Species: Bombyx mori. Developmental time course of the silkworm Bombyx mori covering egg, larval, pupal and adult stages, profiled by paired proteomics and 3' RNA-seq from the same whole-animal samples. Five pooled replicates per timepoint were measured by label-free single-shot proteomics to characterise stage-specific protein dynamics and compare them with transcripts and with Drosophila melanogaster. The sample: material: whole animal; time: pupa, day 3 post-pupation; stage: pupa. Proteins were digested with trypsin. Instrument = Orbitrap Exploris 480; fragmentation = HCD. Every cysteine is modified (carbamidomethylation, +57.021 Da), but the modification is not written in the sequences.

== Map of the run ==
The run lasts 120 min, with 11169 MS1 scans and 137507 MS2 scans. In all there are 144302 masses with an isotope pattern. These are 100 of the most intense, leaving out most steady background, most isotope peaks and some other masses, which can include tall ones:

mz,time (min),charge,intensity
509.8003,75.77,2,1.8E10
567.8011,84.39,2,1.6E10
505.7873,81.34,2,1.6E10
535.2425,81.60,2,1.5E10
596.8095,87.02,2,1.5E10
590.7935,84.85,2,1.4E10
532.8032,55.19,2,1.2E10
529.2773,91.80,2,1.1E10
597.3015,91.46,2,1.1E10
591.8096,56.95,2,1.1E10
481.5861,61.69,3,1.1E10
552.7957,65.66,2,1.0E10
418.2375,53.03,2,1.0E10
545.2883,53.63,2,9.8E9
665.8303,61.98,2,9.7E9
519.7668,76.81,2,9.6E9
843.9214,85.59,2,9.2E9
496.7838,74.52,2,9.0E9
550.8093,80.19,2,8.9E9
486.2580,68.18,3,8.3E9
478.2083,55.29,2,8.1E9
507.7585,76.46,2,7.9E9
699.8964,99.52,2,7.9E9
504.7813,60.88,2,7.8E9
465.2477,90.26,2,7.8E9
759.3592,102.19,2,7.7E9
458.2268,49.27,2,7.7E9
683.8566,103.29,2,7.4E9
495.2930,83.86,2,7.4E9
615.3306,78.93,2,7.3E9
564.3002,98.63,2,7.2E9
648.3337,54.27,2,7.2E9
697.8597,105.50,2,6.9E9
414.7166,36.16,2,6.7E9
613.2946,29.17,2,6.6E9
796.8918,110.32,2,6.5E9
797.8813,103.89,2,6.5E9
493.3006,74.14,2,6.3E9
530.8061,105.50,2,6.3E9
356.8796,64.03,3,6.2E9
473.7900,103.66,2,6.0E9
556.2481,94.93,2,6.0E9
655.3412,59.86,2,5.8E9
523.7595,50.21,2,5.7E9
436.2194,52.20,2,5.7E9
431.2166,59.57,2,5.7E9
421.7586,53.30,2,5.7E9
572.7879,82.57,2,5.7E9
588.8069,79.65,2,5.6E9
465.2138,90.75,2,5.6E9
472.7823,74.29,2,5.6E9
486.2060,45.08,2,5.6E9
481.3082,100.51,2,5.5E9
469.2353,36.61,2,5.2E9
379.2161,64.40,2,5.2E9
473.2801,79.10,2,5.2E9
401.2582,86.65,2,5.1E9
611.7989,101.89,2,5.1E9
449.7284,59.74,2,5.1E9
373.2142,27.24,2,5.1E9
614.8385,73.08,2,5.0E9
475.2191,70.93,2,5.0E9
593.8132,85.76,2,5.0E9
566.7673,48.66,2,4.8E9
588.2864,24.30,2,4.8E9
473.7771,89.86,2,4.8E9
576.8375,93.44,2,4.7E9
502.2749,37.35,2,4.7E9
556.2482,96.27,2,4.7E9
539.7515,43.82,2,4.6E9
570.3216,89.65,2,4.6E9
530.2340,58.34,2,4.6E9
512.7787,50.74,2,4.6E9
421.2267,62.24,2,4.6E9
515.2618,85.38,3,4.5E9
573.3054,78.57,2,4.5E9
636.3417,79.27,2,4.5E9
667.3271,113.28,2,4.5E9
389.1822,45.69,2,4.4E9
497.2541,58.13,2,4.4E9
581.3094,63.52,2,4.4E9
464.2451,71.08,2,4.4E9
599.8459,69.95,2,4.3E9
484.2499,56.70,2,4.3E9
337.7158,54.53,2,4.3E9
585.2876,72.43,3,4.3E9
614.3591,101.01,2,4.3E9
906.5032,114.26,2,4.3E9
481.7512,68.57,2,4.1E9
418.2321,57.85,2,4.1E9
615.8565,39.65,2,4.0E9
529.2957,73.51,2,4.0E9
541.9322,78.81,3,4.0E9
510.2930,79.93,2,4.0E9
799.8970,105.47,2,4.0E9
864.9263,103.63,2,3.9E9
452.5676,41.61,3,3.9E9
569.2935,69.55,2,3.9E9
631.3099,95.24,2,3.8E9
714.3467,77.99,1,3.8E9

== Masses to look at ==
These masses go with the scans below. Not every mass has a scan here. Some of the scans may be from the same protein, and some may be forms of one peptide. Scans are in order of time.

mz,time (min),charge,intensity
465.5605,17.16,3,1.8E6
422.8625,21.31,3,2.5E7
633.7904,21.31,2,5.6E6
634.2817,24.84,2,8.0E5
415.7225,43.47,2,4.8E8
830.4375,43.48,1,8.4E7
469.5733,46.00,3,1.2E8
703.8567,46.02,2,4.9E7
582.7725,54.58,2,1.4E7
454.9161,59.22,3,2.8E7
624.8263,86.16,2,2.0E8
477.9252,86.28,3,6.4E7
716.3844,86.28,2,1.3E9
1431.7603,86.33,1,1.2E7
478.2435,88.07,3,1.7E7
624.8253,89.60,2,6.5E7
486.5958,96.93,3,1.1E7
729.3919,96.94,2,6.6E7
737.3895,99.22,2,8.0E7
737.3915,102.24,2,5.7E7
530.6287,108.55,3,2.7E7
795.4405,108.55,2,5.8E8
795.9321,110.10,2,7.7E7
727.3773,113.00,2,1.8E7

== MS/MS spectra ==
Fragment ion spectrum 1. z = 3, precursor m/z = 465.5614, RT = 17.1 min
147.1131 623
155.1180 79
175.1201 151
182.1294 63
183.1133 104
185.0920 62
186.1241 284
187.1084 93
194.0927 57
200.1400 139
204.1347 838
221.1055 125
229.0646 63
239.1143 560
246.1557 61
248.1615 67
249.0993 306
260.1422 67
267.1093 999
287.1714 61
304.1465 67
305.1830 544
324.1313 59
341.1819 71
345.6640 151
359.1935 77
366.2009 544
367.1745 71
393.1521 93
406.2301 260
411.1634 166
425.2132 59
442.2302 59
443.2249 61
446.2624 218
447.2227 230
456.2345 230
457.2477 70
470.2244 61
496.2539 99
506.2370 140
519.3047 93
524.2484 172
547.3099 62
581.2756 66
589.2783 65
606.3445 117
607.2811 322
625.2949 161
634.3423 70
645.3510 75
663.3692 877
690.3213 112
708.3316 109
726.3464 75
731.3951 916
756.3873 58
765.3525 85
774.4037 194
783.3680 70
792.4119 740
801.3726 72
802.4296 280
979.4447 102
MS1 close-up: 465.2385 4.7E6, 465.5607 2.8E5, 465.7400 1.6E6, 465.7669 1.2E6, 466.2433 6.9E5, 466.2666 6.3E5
Peak assignments: none made
Likeliest peptide: unknown
A peptide near this m/z would explain some peaks: HEGSLTTGK [z=2] - y1 147.1131, y2 204.1347, b2 267.1093, y3 305.1830, b3 324.1313, y4 406.2301, b4 411.1634, b5 524.2484, y6 606.3445, b6 625.2949, y7 663.3692, b7 726.3464, b8 783.3680, y8 792.4119

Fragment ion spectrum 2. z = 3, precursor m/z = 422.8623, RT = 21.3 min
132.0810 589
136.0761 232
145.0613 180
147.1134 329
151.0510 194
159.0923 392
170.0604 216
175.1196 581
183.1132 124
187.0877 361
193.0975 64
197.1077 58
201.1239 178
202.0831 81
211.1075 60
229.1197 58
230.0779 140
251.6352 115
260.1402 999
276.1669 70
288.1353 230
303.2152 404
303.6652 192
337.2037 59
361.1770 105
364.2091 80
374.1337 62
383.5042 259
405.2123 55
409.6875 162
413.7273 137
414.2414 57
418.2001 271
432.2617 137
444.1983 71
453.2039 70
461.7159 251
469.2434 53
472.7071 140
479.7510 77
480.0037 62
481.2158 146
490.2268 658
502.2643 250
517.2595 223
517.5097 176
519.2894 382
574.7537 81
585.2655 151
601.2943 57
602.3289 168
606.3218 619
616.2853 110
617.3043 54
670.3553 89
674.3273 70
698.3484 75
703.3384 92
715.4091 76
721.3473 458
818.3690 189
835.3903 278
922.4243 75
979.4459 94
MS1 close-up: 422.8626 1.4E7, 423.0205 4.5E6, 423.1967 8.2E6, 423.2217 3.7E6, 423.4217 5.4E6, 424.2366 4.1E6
Peak assignments:
  145.0613 internal GS
  159.0923 imm. W
  175.1196 y1
  202.0831 internal SN
  230.0779 internal ND
  251.6352 y4-NH3^2+
  260.1402 a2
  288.1353 b2
  303.2152 y2
  303.6652 y5^2+
  361.1770 y6^2+
  374.1337 internal GSND
  409.6875 y7-NH3^2+
  418.2001 y7^2+
  432.2617 y3
  453.2039 y8-NH3^2+
  461.7159 y8^2+
  481.2158 y9-H2O^2+
  490.2268 y9^2+
  502.2643 y4-NH3
  519.2894 y4
  574.7537 y10-NH3^2+
  606.3218 y5
  703.3384 y6-H2O
  721.3473 y6
  818.3690 y7-NH3
  835.3903 y7
  922.4243 y8
  979.4459 y9
Likeliest peptide: TWGSNDSSEKR
Confidence in the match: high
Source protein: 30K protein 13 (692790, Q2PQU4)

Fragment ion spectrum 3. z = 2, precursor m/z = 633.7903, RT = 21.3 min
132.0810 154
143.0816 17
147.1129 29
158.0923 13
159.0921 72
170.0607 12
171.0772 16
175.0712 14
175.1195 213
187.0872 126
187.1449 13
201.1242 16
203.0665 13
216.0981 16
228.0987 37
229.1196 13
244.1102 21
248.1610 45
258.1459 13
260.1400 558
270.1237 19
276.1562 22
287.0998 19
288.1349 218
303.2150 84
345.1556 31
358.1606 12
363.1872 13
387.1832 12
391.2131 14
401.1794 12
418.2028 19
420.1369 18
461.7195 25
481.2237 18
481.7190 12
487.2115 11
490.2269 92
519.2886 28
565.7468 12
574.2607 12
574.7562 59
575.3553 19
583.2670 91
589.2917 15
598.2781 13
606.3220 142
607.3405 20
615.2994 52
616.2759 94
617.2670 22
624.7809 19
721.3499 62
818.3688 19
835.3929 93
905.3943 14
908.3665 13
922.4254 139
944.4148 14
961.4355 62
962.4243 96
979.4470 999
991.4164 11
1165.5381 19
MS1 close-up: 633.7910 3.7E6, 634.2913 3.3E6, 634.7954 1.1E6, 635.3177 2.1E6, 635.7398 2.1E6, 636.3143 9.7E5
Same neutral mass as scan 2, at another charge and at about the same time. Recurring here: scan 2's y5, y6, y7, y7^2+, y8, y8^2+, y9 and y9^2+.
Peak assignments:
  158.0923 y1-NH3
  159.0921 imm. W
  175.0712 internal SS
  175.1195 y1
  203.0665 internal DS
  244.1102 internal WG
  258.1459 internal EK
  260.1400 a2
  270.1237 b2-H2O
  288.1349 b2
  303.2150 y2
  345.1556 b3
  418.2028 y7^2+
  461.7195 y8^2+
  481.2237 y9-H2O^2+
  481.7190 y9-NH3^2+
  490.2269 y9^2+
  519.2886 y4
  574.2607 y10-H2O^2+
  574.7562 y10-NH3^2+
  583.2670 y10^2+
  589.2917 y5-NH3
  606.3220 y5
  624.7809 precursor-H2O^2+
  721.3499 y6
  818.3688 y7-NH3
  835.3929 y7
  905.3943 y8-NH3
  922.4254 y8
  961.4355 y9-H2O
  962.4243 y9-NH3
  979.4470 y9
Likeliest peptide: TWGSNDSSEKR
Confidence in the match: high
Source protein: 30K protein 13 (692790, Q2PQU4)

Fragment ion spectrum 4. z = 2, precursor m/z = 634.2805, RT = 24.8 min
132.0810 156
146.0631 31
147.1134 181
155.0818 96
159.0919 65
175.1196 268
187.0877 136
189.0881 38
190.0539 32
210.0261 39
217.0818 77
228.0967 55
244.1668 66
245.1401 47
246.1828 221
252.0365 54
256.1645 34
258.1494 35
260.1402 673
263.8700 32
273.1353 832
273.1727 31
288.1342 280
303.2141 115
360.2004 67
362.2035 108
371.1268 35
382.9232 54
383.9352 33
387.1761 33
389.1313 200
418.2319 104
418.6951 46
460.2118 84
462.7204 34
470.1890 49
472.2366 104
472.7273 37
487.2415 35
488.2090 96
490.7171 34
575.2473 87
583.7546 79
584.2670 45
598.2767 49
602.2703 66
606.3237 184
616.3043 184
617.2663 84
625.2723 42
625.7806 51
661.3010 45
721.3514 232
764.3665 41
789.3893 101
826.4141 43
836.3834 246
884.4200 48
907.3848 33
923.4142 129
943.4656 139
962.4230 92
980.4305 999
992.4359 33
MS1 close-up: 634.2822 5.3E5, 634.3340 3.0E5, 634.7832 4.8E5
Relative to scan 3, this peptide measures about 0.98 Da heavier. Shared peaks include that scan's b2, y1, y2, y5 and y6. Moved by the same mass, divided by the ion's charge: that scan's y7 to 836.3834, y7^2+ to 418.6951, y8 to 923.4142, y9 to 980.4305, y9^2+ to 490.7171.
Peak assignments:
  159.0919 imm. W
  175.1196 y1
  189.0881 internal SE-CO
  217.0818 internal SE
  260.1402 a2
  288.1342 b2
  303.2141 y2
  418.6951 y7^2+
  490.7171 y9^2+
  575.2473 y10-NH3^2+
  583.7546 y10^2+
  606.3237 y5
  625.2723 precursor-H2O^2+
  721.3514 y6
  836.3834 y7
  923.4142 y8
  962.4230 y9-H2O
  980.4305 y9
Likeliest peptide: TWGSN(+0.98)DSSEKR
Confidence in the match: high
Source protein: 30K protein 13 (692790, Q2PQU4)

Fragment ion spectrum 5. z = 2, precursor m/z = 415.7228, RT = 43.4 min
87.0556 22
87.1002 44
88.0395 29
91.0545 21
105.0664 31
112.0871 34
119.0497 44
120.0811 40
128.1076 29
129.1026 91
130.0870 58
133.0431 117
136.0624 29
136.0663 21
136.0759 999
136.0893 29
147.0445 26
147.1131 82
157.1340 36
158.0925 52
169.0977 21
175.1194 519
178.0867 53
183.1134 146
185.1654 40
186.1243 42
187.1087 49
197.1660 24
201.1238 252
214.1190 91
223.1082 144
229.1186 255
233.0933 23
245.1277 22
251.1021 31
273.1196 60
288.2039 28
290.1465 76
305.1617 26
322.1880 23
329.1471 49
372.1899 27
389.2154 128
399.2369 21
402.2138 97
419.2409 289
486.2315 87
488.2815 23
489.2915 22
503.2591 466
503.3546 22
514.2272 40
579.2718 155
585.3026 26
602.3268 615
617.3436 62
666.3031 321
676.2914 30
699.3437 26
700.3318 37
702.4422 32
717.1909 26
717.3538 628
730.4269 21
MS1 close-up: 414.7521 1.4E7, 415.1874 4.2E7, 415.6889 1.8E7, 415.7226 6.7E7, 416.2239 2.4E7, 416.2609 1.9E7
Peak assignments:
  87.0556 imm. N
  88.0395 imm. D
  112.0871 imm. R-NH3
  158.0925 y1-NH3
  175.1194 y1
  186.1243 internal VN-CO
  201.1238 a2
  214.1190 internal VN
  229.1186 b2
  273.1196 y2-NH3
  290.1465 y2
  329.1471 internal DVN
  372.1899 y3-NH3
  389.2154 y3
  486.2315 y4-NH3
  503.2591 y4
  585.3026 y5-NH3
  602.3268 y5
  699.3437 y6-H2O
  700.3318 y6-NH3
  717.3538 y6
Likeliest peptide: LDVNVDR
Confidence in the match: high
Source protein: 30K protein 13 (692790, Q2PQU4)

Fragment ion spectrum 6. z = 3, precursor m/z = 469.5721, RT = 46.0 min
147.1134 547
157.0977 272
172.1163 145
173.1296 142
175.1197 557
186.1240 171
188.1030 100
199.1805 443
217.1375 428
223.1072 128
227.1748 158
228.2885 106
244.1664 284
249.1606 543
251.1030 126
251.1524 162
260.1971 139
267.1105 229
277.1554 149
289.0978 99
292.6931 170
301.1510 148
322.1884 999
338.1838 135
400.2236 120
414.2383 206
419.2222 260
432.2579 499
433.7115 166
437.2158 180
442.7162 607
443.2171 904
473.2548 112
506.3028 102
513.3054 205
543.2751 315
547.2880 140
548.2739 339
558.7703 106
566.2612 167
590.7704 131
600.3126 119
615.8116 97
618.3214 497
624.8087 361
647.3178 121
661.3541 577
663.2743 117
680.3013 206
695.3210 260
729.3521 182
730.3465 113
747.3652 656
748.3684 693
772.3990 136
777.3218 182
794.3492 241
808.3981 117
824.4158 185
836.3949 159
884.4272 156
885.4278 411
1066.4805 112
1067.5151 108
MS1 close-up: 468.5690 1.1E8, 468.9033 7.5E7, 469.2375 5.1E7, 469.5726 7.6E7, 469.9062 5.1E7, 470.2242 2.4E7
Peak assignments:
  147.1134 y1
  199.1805 a2
  227.1748 b2
  260.1971 y2
  558.7703 y9-CH4SO^2+
  590.7704 y9^2+
  647.3178 y10^2+
  772.3990 y6-CH4SO
  836.3949 y6
  1066.4805 y8
Likeliest peptide: ILNTEHEM(+15.99)YLK
Confidence in the match: fairly high
Source protein: 30K protein 13 (692790, Q2PQU4)
Further peaks fit a co-eluting peptide: IGKDVVNNEDFR [z=3] - y1 175.1197, y2 322.1884, b4 414.2383, y3 437.2158, b5 513.3054, y4 566.2612, y5 680.3013

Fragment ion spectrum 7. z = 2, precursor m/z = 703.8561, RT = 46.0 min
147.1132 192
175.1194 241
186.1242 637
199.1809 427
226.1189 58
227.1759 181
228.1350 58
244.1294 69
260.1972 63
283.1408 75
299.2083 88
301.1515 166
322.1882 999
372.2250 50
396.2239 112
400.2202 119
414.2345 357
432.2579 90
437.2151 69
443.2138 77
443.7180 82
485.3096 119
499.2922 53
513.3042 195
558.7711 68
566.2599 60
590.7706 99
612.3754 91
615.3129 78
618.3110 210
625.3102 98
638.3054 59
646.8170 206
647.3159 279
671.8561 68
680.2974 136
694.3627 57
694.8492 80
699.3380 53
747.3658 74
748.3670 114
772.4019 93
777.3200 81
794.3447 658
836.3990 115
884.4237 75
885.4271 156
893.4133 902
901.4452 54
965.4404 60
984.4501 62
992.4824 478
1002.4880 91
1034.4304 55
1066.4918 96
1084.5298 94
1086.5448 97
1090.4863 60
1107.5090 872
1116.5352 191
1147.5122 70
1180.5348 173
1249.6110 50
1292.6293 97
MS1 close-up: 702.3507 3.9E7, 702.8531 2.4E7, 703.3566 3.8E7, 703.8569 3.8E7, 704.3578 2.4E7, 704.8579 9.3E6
The same neutral mass as scan 6, at another charge and at about the same time. Shared peaks include scan 6's b2, y1, y2, y6, y8, y9^2+ and y10^2+.
Peak assignments:
  147.1132 y1
  199.1809 a2
  227.1759 b2
  260.1972 y2
  558.7711 y9-CH4SO^2+
  590.7706 y9^2+
  615.3129 y10-CH4SO^2+
  638.3054 y10-H2O^2+
  647.3159 y10^2+
  671.8561 precursor-CH4SO^2+
  694.8492 precursor-H2O^2+
  699.3380 y5
  772.4019 y6-CH4SO
  836.3990 y6
  901.4452 y7-CH4SO
  965.4404 y7
  984.4501 b8
  1002.4880 y8-CH4SO
  1066.4918 y8
  1116.5352 y9-CH4SO
  1147.5122 b9
  1180.5348 y9
Likeliest peptide: ILNTEHEM(+15.99)YLK
Confidence in the match: high
Source protein: 30K protein 13 (692790, Q2PQU4)
Further peaks fit a co-eluting peptide: IGKDVVNNEDFR [z=2] - y1 175.1194, b3 299.2083, y2 322.1882, b4 414.2345, y3 437.2151, b5 513.3042, y4 566.2599, b6 612.3754, y5 680.2974, y6 794.3447, y7 893.4133, y8 992.4824, b10 1084.5298, y9 1107.5090, y11 1292.6293

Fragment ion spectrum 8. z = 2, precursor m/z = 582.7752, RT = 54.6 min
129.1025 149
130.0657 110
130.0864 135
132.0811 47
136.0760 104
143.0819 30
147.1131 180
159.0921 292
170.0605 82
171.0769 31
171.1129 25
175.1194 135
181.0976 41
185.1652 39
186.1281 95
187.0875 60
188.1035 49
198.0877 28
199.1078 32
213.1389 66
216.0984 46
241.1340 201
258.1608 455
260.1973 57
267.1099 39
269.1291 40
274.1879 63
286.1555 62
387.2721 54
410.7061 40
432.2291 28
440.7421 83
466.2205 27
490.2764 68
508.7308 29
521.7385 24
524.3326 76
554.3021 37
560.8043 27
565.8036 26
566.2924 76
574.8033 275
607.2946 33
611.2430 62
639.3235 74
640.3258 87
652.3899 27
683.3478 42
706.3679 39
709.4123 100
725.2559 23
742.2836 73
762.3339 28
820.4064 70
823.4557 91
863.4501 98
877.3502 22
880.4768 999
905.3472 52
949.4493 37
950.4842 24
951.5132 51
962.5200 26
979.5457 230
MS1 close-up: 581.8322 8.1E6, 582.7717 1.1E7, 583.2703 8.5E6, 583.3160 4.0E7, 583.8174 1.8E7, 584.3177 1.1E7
Against scan 7, the neutral mass is about 242.16 Da lighter. The peaks in common include scan 7's y1 and y2. Shifted by that mass: scan 7's b8 to 742.2836 (b6 here), b9 to 905.3472 (b7 here).
Peak assignments:
  129.1025 y1-H2O
  130.0864 y1-NH3
  136.0760 imm. Y
  147.1131 y1
  188.1035 a2
  198.0877 b2-H2O
  216.0984 b2
  260.1973 y2
  410.7061 y6^2+
  466.2205 y7-H2O^2+
  554.3021 y4
  611.2430 b5
  683.3478 y5
  725.2559 b6-NH3
  742.2836 b6
  820.4064 y6
  877.3502 a7
  905.3472 b7
  949.4493 y7
Likeliest peptide: NTEHEMYLK
Confidence in the match: high
Source protein: 30K protein 13 (692790, Q2PQU4)

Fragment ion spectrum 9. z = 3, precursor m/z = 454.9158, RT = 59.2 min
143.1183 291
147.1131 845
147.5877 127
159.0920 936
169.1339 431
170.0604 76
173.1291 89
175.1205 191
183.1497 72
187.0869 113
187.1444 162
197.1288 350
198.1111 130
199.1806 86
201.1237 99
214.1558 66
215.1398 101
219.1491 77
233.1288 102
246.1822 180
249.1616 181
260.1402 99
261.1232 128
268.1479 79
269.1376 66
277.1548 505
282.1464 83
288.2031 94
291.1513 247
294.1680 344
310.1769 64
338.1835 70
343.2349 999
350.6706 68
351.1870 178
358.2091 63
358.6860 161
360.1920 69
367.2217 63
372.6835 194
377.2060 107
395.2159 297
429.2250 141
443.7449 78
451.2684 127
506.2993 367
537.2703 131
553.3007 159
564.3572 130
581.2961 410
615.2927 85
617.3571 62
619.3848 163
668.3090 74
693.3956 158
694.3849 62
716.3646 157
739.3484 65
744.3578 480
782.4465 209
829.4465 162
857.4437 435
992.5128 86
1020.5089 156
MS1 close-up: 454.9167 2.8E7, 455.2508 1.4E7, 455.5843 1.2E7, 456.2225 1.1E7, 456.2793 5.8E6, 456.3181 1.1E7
Peak assignments:
  147.1131 y1
  147.5877 b2^2+
  159.0920 imm. W
  169.1339 internal PV-CO
  197.1288 internal PV
  198.1111 b3^2+
  233.1288 internal YP-CO
  246.1822 y2
  249.1616 internal YL-CO
  261.1232 internal YP
  277.1548 internal YL
  282.1464 b4-H2O^2+
  291.1513 b4^2+
  294.1680 b2
  343.2349 y3
  360.1920 internal YPV
  367.2217 a3
  372.6835 b5^2+
  377.2060 b3-H2O
  395.2159 b3
  429.2250 b6^2+
  506.2993 y4
  537.2703 internal YLYP
  553.3007 a4
  581.2961 b4
  619.3848 y5
  716.3646 a5
  744.3578 b5
  782.4465 y6
  829.4465 a6
  857.4437 b6
  992.5128 a7
  1020.5089 b7
Likeliest peptide: RHTWYLYPVK
Confidence in the match: high
Source protein: 30K protein 13 (692790, Q2PQU4)

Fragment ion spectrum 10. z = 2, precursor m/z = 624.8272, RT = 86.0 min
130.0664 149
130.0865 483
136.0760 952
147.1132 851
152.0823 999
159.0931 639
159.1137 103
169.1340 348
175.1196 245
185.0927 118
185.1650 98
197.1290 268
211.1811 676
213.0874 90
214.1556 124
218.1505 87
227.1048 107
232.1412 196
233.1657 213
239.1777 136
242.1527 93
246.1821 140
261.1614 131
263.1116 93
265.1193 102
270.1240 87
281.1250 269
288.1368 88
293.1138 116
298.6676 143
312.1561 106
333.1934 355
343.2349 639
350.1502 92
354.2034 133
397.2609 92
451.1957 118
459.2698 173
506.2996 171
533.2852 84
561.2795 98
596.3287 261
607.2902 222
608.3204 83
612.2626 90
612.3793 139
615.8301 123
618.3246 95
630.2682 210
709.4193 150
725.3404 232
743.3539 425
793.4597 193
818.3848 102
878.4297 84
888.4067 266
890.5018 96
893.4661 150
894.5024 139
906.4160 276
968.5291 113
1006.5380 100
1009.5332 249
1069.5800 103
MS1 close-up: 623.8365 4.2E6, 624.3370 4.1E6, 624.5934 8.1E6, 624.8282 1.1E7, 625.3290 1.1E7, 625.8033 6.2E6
Relative to scan 9, the neutral mass is about 114.09 Da lighter. Recurring here: that scan's y1, y2, y3 and y4. Shifted by that mass: scan 9's b3 to 281.1250 (b2 here), b5 to 630.2682 (b4 here), b6 to 743.3539 (b5 here), b7 to 906.4160 (b6 here).
Peak assignments:
  130.0865 y1-NH3
  136.0760 imm. Y
  147.1132 y1
  152.0823 a1
  159.0931 imm. W
  169.1340 internal PV-CO
  197.1290 internal PV
  246.1821 y2
  263.1116 b2-H2O
  270.1240 internal TW-H2O
  281.1250 b2
  288.1368 internal TW
  343.2349 y3
  350.1502 internal WY
  451.1957 internal TWY
  506.2996 y4
  612.2626 b4-H2O
  630.2682 b4
  725.3404 b5-H2O
  743.3539 b5
  888.4067 b6-H2O
  906.4160 b6
  968.5291 y7
  1069.5800 y8
Likeliest peptide: (+42.01)-HTWYLYPVK
Confidence in the match: fairly high
Source protein: 30K protein 13 (692790, Q2PQU4)

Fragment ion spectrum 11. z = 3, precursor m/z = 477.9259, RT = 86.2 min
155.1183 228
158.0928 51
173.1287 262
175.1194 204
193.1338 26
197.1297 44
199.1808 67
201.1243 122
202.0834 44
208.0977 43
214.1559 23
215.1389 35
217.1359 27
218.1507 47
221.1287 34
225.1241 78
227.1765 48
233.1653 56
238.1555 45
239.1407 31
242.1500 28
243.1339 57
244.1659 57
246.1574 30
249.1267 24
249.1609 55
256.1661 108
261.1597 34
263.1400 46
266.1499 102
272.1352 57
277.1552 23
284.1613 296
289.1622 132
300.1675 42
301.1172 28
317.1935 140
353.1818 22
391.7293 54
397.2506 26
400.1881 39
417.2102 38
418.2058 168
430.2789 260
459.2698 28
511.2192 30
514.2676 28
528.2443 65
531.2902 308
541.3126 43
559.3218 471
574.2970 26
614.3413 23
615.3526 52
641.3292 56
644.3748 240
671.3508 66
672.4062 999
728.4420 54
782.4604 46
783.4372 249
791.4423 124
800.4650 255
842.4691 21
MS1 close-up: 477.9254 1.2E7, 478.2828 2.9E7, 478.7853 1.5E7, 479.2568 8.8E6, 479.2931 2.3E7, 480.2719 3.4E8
Peak assignments:
  158.0928 y1-NH3
  175.1194 y1
  266.1499 y4^2+
  272.1352 y2-NH3
  289.1622 y2
  301.1172 internal GDQ
  400.1881 b4
  418.2058 y3
  511.2192 b5-NH3
  514.2676 y4-NH3
  528.2443 b5
  531.2902 y4
  641.3292 b6
  644.3748 y5
  791.4423 y6
Likeliest peptide: VGDQQLFLIENR
Confidence in the match: high
Source protein: 30K protein 13 (692790, Q2PQU4)

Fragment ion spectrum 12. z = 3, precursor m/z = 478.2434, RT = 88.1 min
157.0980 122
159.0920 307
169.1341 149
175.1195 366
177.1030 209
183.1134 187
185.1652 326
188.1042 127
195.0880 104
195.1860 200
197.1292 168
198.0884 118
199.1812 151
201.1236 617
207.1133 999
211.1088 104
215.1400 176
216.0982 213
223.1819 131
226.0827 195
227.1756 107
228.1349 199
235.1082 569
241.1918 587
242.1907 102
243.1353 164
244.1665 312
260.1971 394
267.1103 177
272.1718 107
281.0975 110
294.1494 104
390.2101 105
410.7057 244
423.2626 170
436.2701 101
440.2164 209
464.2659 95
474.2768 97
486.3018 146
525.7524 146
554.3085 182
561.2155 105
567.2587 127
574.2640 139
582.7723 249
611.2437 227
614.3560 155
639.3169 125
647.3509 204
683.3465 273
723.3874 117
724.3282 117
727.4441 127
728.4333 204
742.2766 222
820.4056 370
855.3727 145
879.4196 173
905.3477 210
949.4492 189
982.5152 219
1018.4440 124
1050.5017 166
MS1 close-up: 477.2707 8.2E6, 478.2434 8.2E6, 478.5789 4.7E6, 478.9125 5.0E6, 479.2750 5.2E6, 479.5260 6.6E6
Relative to scan 8, the neutral mass is about 268.17 Da heavier. Recurring here: scan 8's y2, y4, y5, y6, y6^2+ and y7. Moved by the same mass: that scan's b5 to 879.4196 (b7 here).
Peak assignments:
  241.1918 a2
  260.1971 y2
  410.7057 y6^2+
  423.2626 y3
  440.2164 b7^2+
  525.7524 y8^2+
  554.3085 y4
  561.2155 internal HEMY
  574.2640 y9-NH3^2+
  582.7723 y9^2+
  639.3169 y10^2+
  683.3465 y5
  820.4056 y6
  879.4196 b7
  949.4492 y7
  1050.5017 y8
Likeliest peptide: (+42.01)-ILNTEHEMYLK
Confidence in the match: fairly high
Source protein: 30K protein 13 (692790, Q2PQU4)

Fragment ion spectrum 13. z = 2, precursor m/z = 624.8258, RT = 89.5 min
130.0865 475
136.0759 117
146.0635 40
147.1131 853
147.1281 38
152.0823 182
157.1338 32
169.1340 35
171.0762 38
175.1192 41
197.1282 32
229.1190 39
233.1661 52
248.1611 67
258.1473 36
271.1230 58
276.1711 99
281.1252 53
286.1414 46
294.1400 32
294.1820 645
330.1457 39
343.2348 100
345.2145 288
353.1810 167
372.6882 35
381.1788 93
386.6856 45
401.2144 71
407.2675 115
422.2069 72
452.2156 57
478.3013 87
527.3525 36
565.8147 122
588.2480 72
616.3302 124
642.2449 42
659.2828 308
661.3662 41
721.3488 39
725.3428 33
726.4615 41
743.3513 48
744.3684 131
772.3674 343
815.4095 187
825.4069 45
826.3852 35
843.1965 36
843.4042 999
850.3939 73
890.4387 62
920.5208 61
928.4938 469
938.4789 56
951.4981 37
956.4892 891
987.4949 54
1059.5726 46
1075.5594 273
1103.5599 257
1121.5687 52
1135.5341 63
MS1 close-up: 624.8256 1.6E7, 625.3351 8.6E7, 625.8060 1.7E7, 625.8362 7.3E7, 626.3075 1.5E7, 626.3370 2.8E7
Same precursor as scan 10, but 3 min later. Recurring here: that scan's b2, b5, y1 and y3.
Peak assignments:
  130.0865 y1-NH3
  136.0759 imm. Y
  147.1131 y1
  152.0823 a1
  281.1252 b2
  343.2348 y3
  725.3428 b5-H2O
  743.3513 b5
  951.4981 y7-NH3
Likeliest peptide: (+42.01)-HTWYLYPVK
Confidence in the match: medium
Source protein: 30K protein 13 (692790, Q2PQU4), if the peptide is right

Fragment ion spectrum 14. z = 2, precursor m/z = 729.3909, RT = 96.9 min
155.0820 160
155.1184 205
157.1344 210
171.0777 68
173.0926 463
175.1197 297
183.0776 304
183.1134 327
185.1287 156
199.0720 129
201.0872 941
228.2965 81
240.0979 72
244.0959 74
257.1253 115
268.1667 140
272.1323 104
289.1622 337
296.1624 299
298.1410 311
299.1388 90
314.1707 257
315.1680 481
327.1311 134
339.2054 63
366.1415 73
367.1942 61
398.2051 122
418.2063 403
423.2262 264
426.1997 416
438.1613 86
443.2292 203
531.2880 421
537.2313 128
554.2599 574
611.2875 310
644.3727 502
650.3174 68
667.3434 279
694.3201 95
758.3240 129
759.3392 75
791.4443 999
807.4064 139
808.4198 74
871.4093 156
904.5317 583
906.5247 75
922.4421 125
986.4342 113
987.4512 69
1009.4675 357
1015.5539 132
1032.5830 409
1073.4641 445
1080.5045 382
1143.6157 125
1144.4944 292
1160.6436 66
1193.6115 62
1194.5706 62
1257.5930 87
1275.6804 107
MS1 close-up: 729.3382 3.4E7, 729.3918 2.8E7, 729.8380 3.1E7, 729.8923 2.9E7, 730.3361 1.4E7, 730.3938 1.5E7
Against scan 11, this peptide measures about 26.01 Da heavier. Shared peaks include that scan's y1, y2, y3, y4, y5 and y6. Shifted by that mass: scan 11's b4 to 426.1997, b5 to 554.2599, b6 to 667.3434.
Peak assignments:
  155.1184 a2
  175.1197 y1
  183.1134 b2
  244.0959 internal DQ
  257.1253 internal QQ
  272.1323 y2-NH3
  289.1622 y2
  298.1410 b3
  398.2051 a4
  418.2063 y3
  426.1997 b4
  531.2880 y4
  537.2313 b5-NH3
  554.2599 b5
  644.3727 y5
  650.3174 b6-NH3
  667.3434 b6
  791.4443 y6
  904.5317 y7
  1015.5539 y8-NH3
  1032.5830 y8
  1143.6157 y9-NH3
  1160.6436 y9
  1275.6804 y10
Likeliest peptide: (+26.02)-VGDQQLFLIENR
Confidence in the match: fairly high
Source protein: 30K protein 13 (692790, Q2PQU4)

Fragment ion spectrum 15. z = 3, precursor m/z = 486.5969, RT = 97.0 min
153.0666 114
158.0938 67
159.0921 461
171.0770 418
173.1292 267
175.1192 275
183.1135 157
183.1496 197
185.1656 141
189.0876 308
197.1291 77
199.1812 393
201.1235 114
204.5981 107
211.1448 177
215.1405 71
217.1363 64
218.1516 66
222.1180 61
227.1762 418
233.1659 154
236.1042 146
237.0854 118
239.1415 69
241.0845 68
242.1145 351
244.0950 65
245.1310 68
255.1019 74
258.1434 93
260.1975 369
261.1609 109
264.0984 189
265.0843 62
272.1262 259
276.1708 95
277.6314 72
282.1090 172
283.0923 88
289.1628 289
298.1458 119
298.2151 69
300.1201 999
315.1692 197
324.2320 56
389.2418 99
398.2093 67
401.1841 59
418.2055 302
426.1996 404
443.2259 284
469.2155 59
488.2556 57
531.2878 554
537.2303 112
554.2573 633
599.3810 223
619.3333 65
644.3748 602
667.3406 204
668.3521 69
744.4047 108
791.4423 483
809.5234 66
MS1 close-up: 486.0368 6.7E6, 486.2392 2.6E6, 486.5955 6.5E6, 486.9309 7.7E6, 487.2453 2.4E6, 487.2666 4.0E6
The same neutral mass as scan 14, in a different charge state and at about the same time. Shared peaks include scan 14's b5, b6, y1, y2, y3, y4, y5 and y6.
Peak assignments:
  158.0938 y1-NH3
  175.1192 y1
  183.1135 b2
  289.1628 y2
  418.2055 y3
  426.1996 b4
  531.2878 y4
  537.2303 b5-NH3
  554.2573 b5
  644.3748 y5
  667.3406 b6
  791.4423 y6
Likeliest peptide: (+26.02)-VGDQQLFLIENR
Confidence in the match: fairly high
Source protein: 30K protein 13 (692790, Q2PQU4)

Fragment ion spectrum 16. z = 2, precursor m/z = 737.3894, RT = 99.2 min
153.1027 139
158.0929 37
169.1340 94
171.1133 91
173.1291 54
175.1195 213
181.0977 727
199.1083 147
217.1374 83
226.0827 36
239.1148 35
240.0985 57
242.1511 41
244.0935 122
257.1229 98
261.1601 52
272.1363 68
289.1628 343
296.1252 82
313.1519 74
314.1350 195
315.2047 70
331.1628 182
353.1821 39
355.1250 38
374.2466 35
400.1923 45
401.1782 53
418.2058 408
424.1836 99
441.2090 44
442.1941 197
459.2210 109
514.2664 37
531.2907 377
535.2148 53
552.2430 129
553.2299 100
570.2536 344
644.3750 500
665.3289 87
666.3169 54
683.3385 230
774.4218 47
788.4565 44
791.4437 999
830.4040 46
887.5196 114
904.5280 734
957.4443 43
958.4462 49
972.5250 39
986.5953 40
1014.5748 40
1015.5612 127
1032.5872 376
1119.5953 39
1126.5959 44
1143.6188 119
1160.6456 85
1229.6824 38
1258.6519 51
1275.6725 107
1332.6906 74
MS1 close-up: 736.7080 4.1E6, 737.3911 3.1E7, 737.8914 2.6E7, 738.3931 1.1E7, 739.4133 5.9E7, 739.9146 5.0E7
Peak assignments:
  158.0929 y1-NH3
  171.1133 a2
  175.1195 y1
  181.0977 b2-H2O
  199.1083 b2
  242.1511 internal QL
  244.0935 internal DQ
  257.1229 internal QQ
  261.1601 internal LF
  272.1363 y2-NH3
  289.1628 y2
  296.1252 b3-H2O
  314.1350 b3
  374.2466 internal LFL
  400.1923 y3-H2O
  401.1782 y3-NH3
  418.2058 y3
  424.1836 b4-H2O
  442.1941 b4
  514.2664 y4-NH3
  531.2907 y4
  552.2430 b5-H2O
  553.2299 b5-NH3
  570.2536 b5
  644.3750 y5
  665.3289 b6-H2O
  666.3169 b6-NH3
  683.3385 b6
  774.4218 y6-NH3
  791.4437 y6
  830.4040 b7
  904.5280 y7
  1014.5748 y8-H2O
  1015.5612 y8-NH3
  1032.5872 y8
  1143.6188 y9-NH3
  1160.6456 y9
  1258.6519 y10-NH3
  1275.6725 y10
  1332.6906 y11
Likeliest peptide: (+42.01)-VGDQQLFLIENR
Confidence in the match: low
Source protein: 30K protein 13 (692790, Q2PQU4), if the peptide is right

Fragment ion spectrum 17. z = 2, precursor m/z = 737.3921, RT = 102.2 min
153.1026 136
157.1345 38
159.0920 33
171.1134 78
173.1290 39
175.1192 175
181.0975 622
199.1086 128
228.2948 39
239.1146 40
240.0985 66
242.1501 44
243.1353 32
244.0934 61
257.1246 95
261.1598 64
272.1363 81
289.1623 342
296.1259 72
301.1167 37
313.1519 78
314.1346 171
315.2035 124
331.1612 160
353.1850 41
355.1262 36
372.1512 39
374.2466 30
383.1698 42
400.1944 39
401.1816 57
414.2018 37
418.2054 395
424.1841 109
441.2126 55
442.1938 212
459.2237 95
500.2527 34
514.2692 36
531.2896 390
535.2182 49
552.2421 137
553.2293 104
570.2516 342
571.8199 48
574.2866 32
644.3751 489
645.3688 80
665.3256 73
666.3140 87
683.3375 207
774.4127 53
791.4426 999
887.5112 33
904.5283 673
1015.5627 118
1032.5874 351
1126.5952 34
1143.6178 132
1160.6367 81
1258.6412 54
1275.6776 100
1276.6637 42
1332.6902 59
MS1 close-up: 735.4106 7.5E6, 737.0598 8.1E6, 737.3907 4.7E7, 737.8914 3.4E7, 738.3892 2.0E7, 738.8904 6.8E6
Peak assignments:
  171.1134 a2
  175.1192 y1
  181.0975 b2-H2O
  199.1086 b2
  242.1501 internal QL
  243.1353 internal IE
  244.0934 internal DQ
  257.1246 internal QQ
  261.1598 internal LF
  272.1363 y2-NH3
  289.1623 y2
  296.1259 b3-H2O
  301.1167 internal GDQ
  314.1346 b3
  372.1512 internal DQQ
  374.2466 internal LFL
  400.1944 y3-H2O
  401.1816 y3-NH3
  414.2018 a4
  418.2054 y3
  424.1841 b4-H2O
  442.1938 b4
  514.2692 y4-NH3
  531.2896 y4
  552.2421 b5-H2O
  553.2293 b5-NH3
  570.2516 b5
  571.8199 y9-H2O^2+
  644.3751 y5
  665.3256 b6-H2O
  666.3140 b6-NH3
  683.3375 b6
  774.4127 y6-NH3
  791.4426 y6
  904.5283 y7
  1015.5627 y8-NH3
  1032.5874 y8
  1143.6178 y9-NH3
  1160.6367 y9
  1258.6412 y10-NH3
  1275.6776 y10
  1332.6902 y11
Likeliest peptide: (+42.01)-VGDQQLFLIENR
Confidence in the match: low
Source protein: 30K protein 13 (692790, Q2PQU4), if the peptide is right

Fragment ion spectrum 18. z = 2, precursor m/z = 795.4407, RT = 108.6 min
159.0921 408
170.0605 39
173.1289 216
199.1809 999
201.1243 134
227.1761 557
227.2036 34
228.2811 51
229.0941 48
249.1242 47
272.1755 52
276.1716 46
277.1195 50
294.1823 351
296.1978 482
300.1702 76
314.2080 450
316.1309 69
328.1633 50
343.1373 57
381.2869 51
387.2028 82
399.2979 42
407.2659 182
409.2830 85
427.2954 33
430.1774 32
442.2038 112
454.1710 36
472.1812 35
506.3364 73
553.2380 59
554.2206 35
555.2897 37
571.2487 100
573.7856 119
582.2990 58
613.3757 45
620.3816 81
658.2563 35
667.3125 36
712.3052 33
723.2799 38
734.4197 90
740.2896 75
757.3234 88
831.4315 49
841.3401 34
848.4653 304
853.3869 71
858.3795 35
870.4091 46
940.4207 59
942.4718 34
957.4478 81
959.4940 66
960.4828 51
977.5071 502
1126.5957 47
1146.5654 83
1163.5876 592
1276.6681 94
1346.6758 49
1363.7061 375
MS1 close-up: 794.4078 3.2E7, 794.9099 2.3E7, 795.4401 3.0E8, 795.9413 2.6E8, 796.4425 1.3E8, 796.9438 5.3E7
Peak assignments:
  159.0921 imm. W
  173.1289 internal IS-CO
  199.1809 a2
  201.1243 internal IS
  227.1761 b2
  229.0941 internal NN
  272.1755 internal LW-CO
  276.1716 y2-H2O
  294.1823 y2
  296.1978 b3-H2O
  300.1702 internal LW
  314.2080 b3
  316.1309 internal WE
  328.1633 internal NNV
  343.1373 internal NNN
  387.2028 internal SLW
  399.2979 a4
  407.2659 y3
  409.2830 b4-H2O
  427.2954 b4
  442.2038 internal NNNV
  472.1812 internal ENNN
  506.3364 y4
  573.7856 y9-NH3^2+
  582.2990 y9^2+
  613.3757 b5
  620.3816 y5
  734.4197 y6
  831.4315 y7-NH3
  848.4653 y7
  959.4940 y8-H2O
  960.4828 y8-NH3
  977.5071 y8
  1146.5654 y9-NH3
  1163.5876 y9
  1276.6681 y10
  1346.6758 y11-NH3
  1363.7061 y11
Likeliest peptide: LISLWENNNVIFK
Confidence in the match: high
Source protein: 30K protein 13 (692790, Q2PQU4)

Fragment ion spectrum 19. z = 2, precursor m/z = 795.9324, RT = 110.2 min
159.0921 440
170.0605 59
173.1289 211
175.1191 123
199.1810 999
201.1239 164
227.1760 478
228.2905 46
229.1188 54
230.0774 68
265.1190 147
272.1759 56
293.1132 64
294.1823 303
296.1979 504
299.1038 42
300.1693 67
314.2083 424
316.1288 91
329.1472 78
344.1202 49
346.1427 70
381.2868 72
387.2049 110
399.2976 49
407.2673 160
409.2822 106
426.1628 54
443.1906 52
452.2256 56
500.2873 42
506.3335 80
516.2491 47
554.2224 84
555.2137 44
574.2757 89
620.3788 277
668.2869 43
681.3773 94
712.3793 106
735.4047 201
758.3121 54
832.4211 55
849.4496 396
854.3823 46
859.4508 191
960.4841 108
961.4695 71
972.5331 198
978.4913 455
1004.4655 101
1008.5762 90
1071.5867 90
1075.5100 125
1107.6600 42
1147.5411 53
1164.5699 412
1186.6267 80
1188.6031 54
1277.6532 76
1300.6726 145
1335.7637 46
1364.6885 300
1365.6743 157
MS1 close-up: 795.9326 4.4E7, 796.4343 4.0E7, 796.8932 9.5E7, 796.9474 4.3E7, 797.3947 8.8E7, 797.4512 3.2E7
Compared with scan 18, the neutral mass is about 0.98 Da heavier. Recurring here: scan 18's b2, b3, y2, y3, y4 and y5. Shifted by that mass: that scan's y6 to 735.4047, y7 to 849.4496, y8 to 978.4913, y9 to 1164.5699, y10 to 1277.6532.
Peak assignments:
  159.0921 imm. W
  173.1289 internal IS-CO
  199.1810 a2
  201.1239 internal IS
  227.1760 b2
  230.0774 internal NN(+0.98)
  272.1759 internal LW-CO
  294.1823 y2
  296.1979 b3-H2O
  300.1693 internal LW
  314.2083 b3
  316.1288 internal WE
  329.1472 internal N(+0.98)NV
  344.1202 internal NN(+0.98)N
  387.2049 internal SLW
  407.2673 y3
  409.2822 b4-H2O
  443.1906 internal NN(+0.98)NV
  500.2873 internal ISLW
  506.3335 y4
  516.2491 internal SLWE
  574.2757 y9-NH3^2+
  620.3788 y5
  735.4047 y6
  832.4211 y7-NH3
  849.4496 y7
  960.4841 y8-H2O
  961.4695 y8-NH3
  978.4913 y8
  1147.5411 y9-NH3
  1164.5699 y9
  1277.6532 y10
  1364.6885 y11
Likeliest peptide: LISLWENN(+0.98)NVIFK
Confidence in the match: fairly high
Source protein: 30K protein 13 (692790, Q2PQU4)

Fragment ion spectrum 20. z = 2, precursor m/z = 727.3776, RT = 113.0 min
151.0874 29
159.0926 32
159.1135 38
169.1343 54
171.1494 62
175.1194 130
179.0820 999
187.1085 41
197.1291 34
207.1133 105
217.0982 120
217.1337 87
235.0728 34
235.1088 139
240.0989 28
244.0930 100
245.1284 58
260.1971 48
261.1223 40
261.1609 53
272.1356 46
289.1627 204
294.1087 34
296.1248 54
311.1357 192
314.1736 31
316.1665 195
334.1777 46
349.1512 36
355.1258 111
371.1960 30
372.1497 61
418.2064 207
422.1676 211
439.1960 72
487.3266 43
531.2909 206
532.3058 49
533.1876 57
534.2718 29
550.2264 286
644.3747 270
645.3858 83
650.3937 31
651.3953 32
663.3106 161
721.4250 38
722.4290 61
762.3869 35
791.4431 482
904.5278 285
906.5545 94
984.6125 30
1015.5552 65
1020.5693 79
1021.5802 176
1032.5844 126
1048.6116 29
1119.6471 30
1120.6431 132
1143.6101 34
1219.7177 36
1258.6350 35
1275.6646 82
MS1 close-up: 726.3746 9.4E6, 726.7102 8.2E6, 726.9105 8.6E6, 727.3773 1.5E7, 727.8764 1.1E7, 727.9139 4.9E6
Peak assignments: none made
Likeliest peptide: unassigned

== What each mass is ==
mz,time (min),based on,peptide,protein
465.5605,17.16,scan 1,unassigned,-
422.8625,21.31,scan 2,TWGSNDSSEKR,30K protein 13 (Q2PQU4)
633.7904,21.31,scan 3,TWGSNDSSEKR,30K protein 13 (Q2PQU4)
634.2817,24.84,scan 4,TWGSN(+0.98)DSSEKR,30K protein 13 (Q2PQU4)
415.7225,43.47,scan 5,LDVNVDR,30K protein 13 (Q2PQU4)
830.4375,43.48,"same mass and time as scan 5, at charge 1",LDVNVDR,30K protein 13 (Q2PQU4)
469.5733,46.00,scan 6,ILNTEHEM(+15.99)YLK,30K protein 13 (Q2PQU4)
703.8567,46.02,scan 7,ILNTEHEM(+15.99)YLK,30K protein 13 (Q2PQU4)
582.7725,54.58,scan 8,NTEHEMYLK,30K protein 13 (Q2PQU4)
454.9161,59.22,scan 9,RHTWYLYPVK,30K protein 13 (Q2PQU4)
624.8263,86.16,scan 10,(+42.01)-HTWYLYPVK,30K protein 13 (Q2PQU4)
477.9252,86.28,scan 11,VGDQQLFLIENR,30K protein 13 (Q2PQU4)
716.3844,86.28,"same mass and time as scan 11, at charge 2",VGDQQLFLIENR,30K protein 13 (Q2PQU4)
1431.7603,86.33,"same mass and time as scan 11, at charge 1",VGDQQLFLIENR,30K protein 13 (Q2PQU4)
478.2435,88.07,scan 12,(+42.01)-ILNTEHEMYLK,30K protein 13 (Q2PQU4)
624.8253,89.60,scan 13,(+42.01)-HTWYLYPVK (uncertain),"30K protein 13 (Q2PQU4), if the peptide is right"
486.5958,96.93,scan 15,(+26.02)-VGDQQLFLIENR,30K protein 13 (Q2PQU4)
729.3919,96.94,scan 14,(+26.02)-VGDQQLFLIENR,30K protein 13 (Q2PQU4)
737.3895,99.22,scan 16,(+42.01)-VGDQQLFLIENR (only a guess),"30K protein 13 (Q2PQU4), if the peptide is right"
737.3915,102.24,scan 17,(+42.01)-VGDQQLFLIENR (only a guess),"30K protein 13 (Q2PQU4), if the peptide is right"
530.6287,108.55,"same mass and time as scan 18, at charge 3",LISLWENNNVIFK,30K protein 13 (Q2PQU4)
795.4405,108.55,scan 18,LISLWENNNVIFK,30K protein 13 (Q2PQU4)
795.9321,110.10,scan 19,LISLWENN(+0.98)NVIFK,30K protein 13 (Q2PQU4)
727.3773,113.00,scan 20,unassigned,-

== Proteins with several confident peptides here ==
- Scans 2, 3, 4, 5, 6, 7, 8, 9, 10, 11, 12, 14, 15, 18 and 19: 8 peptides of 30K protein 13 (692790, Q2PQU4). These scans cover residues 327-357 and 363-394 of its 436 residues. Scans 13, 16 and 17 may belong here too.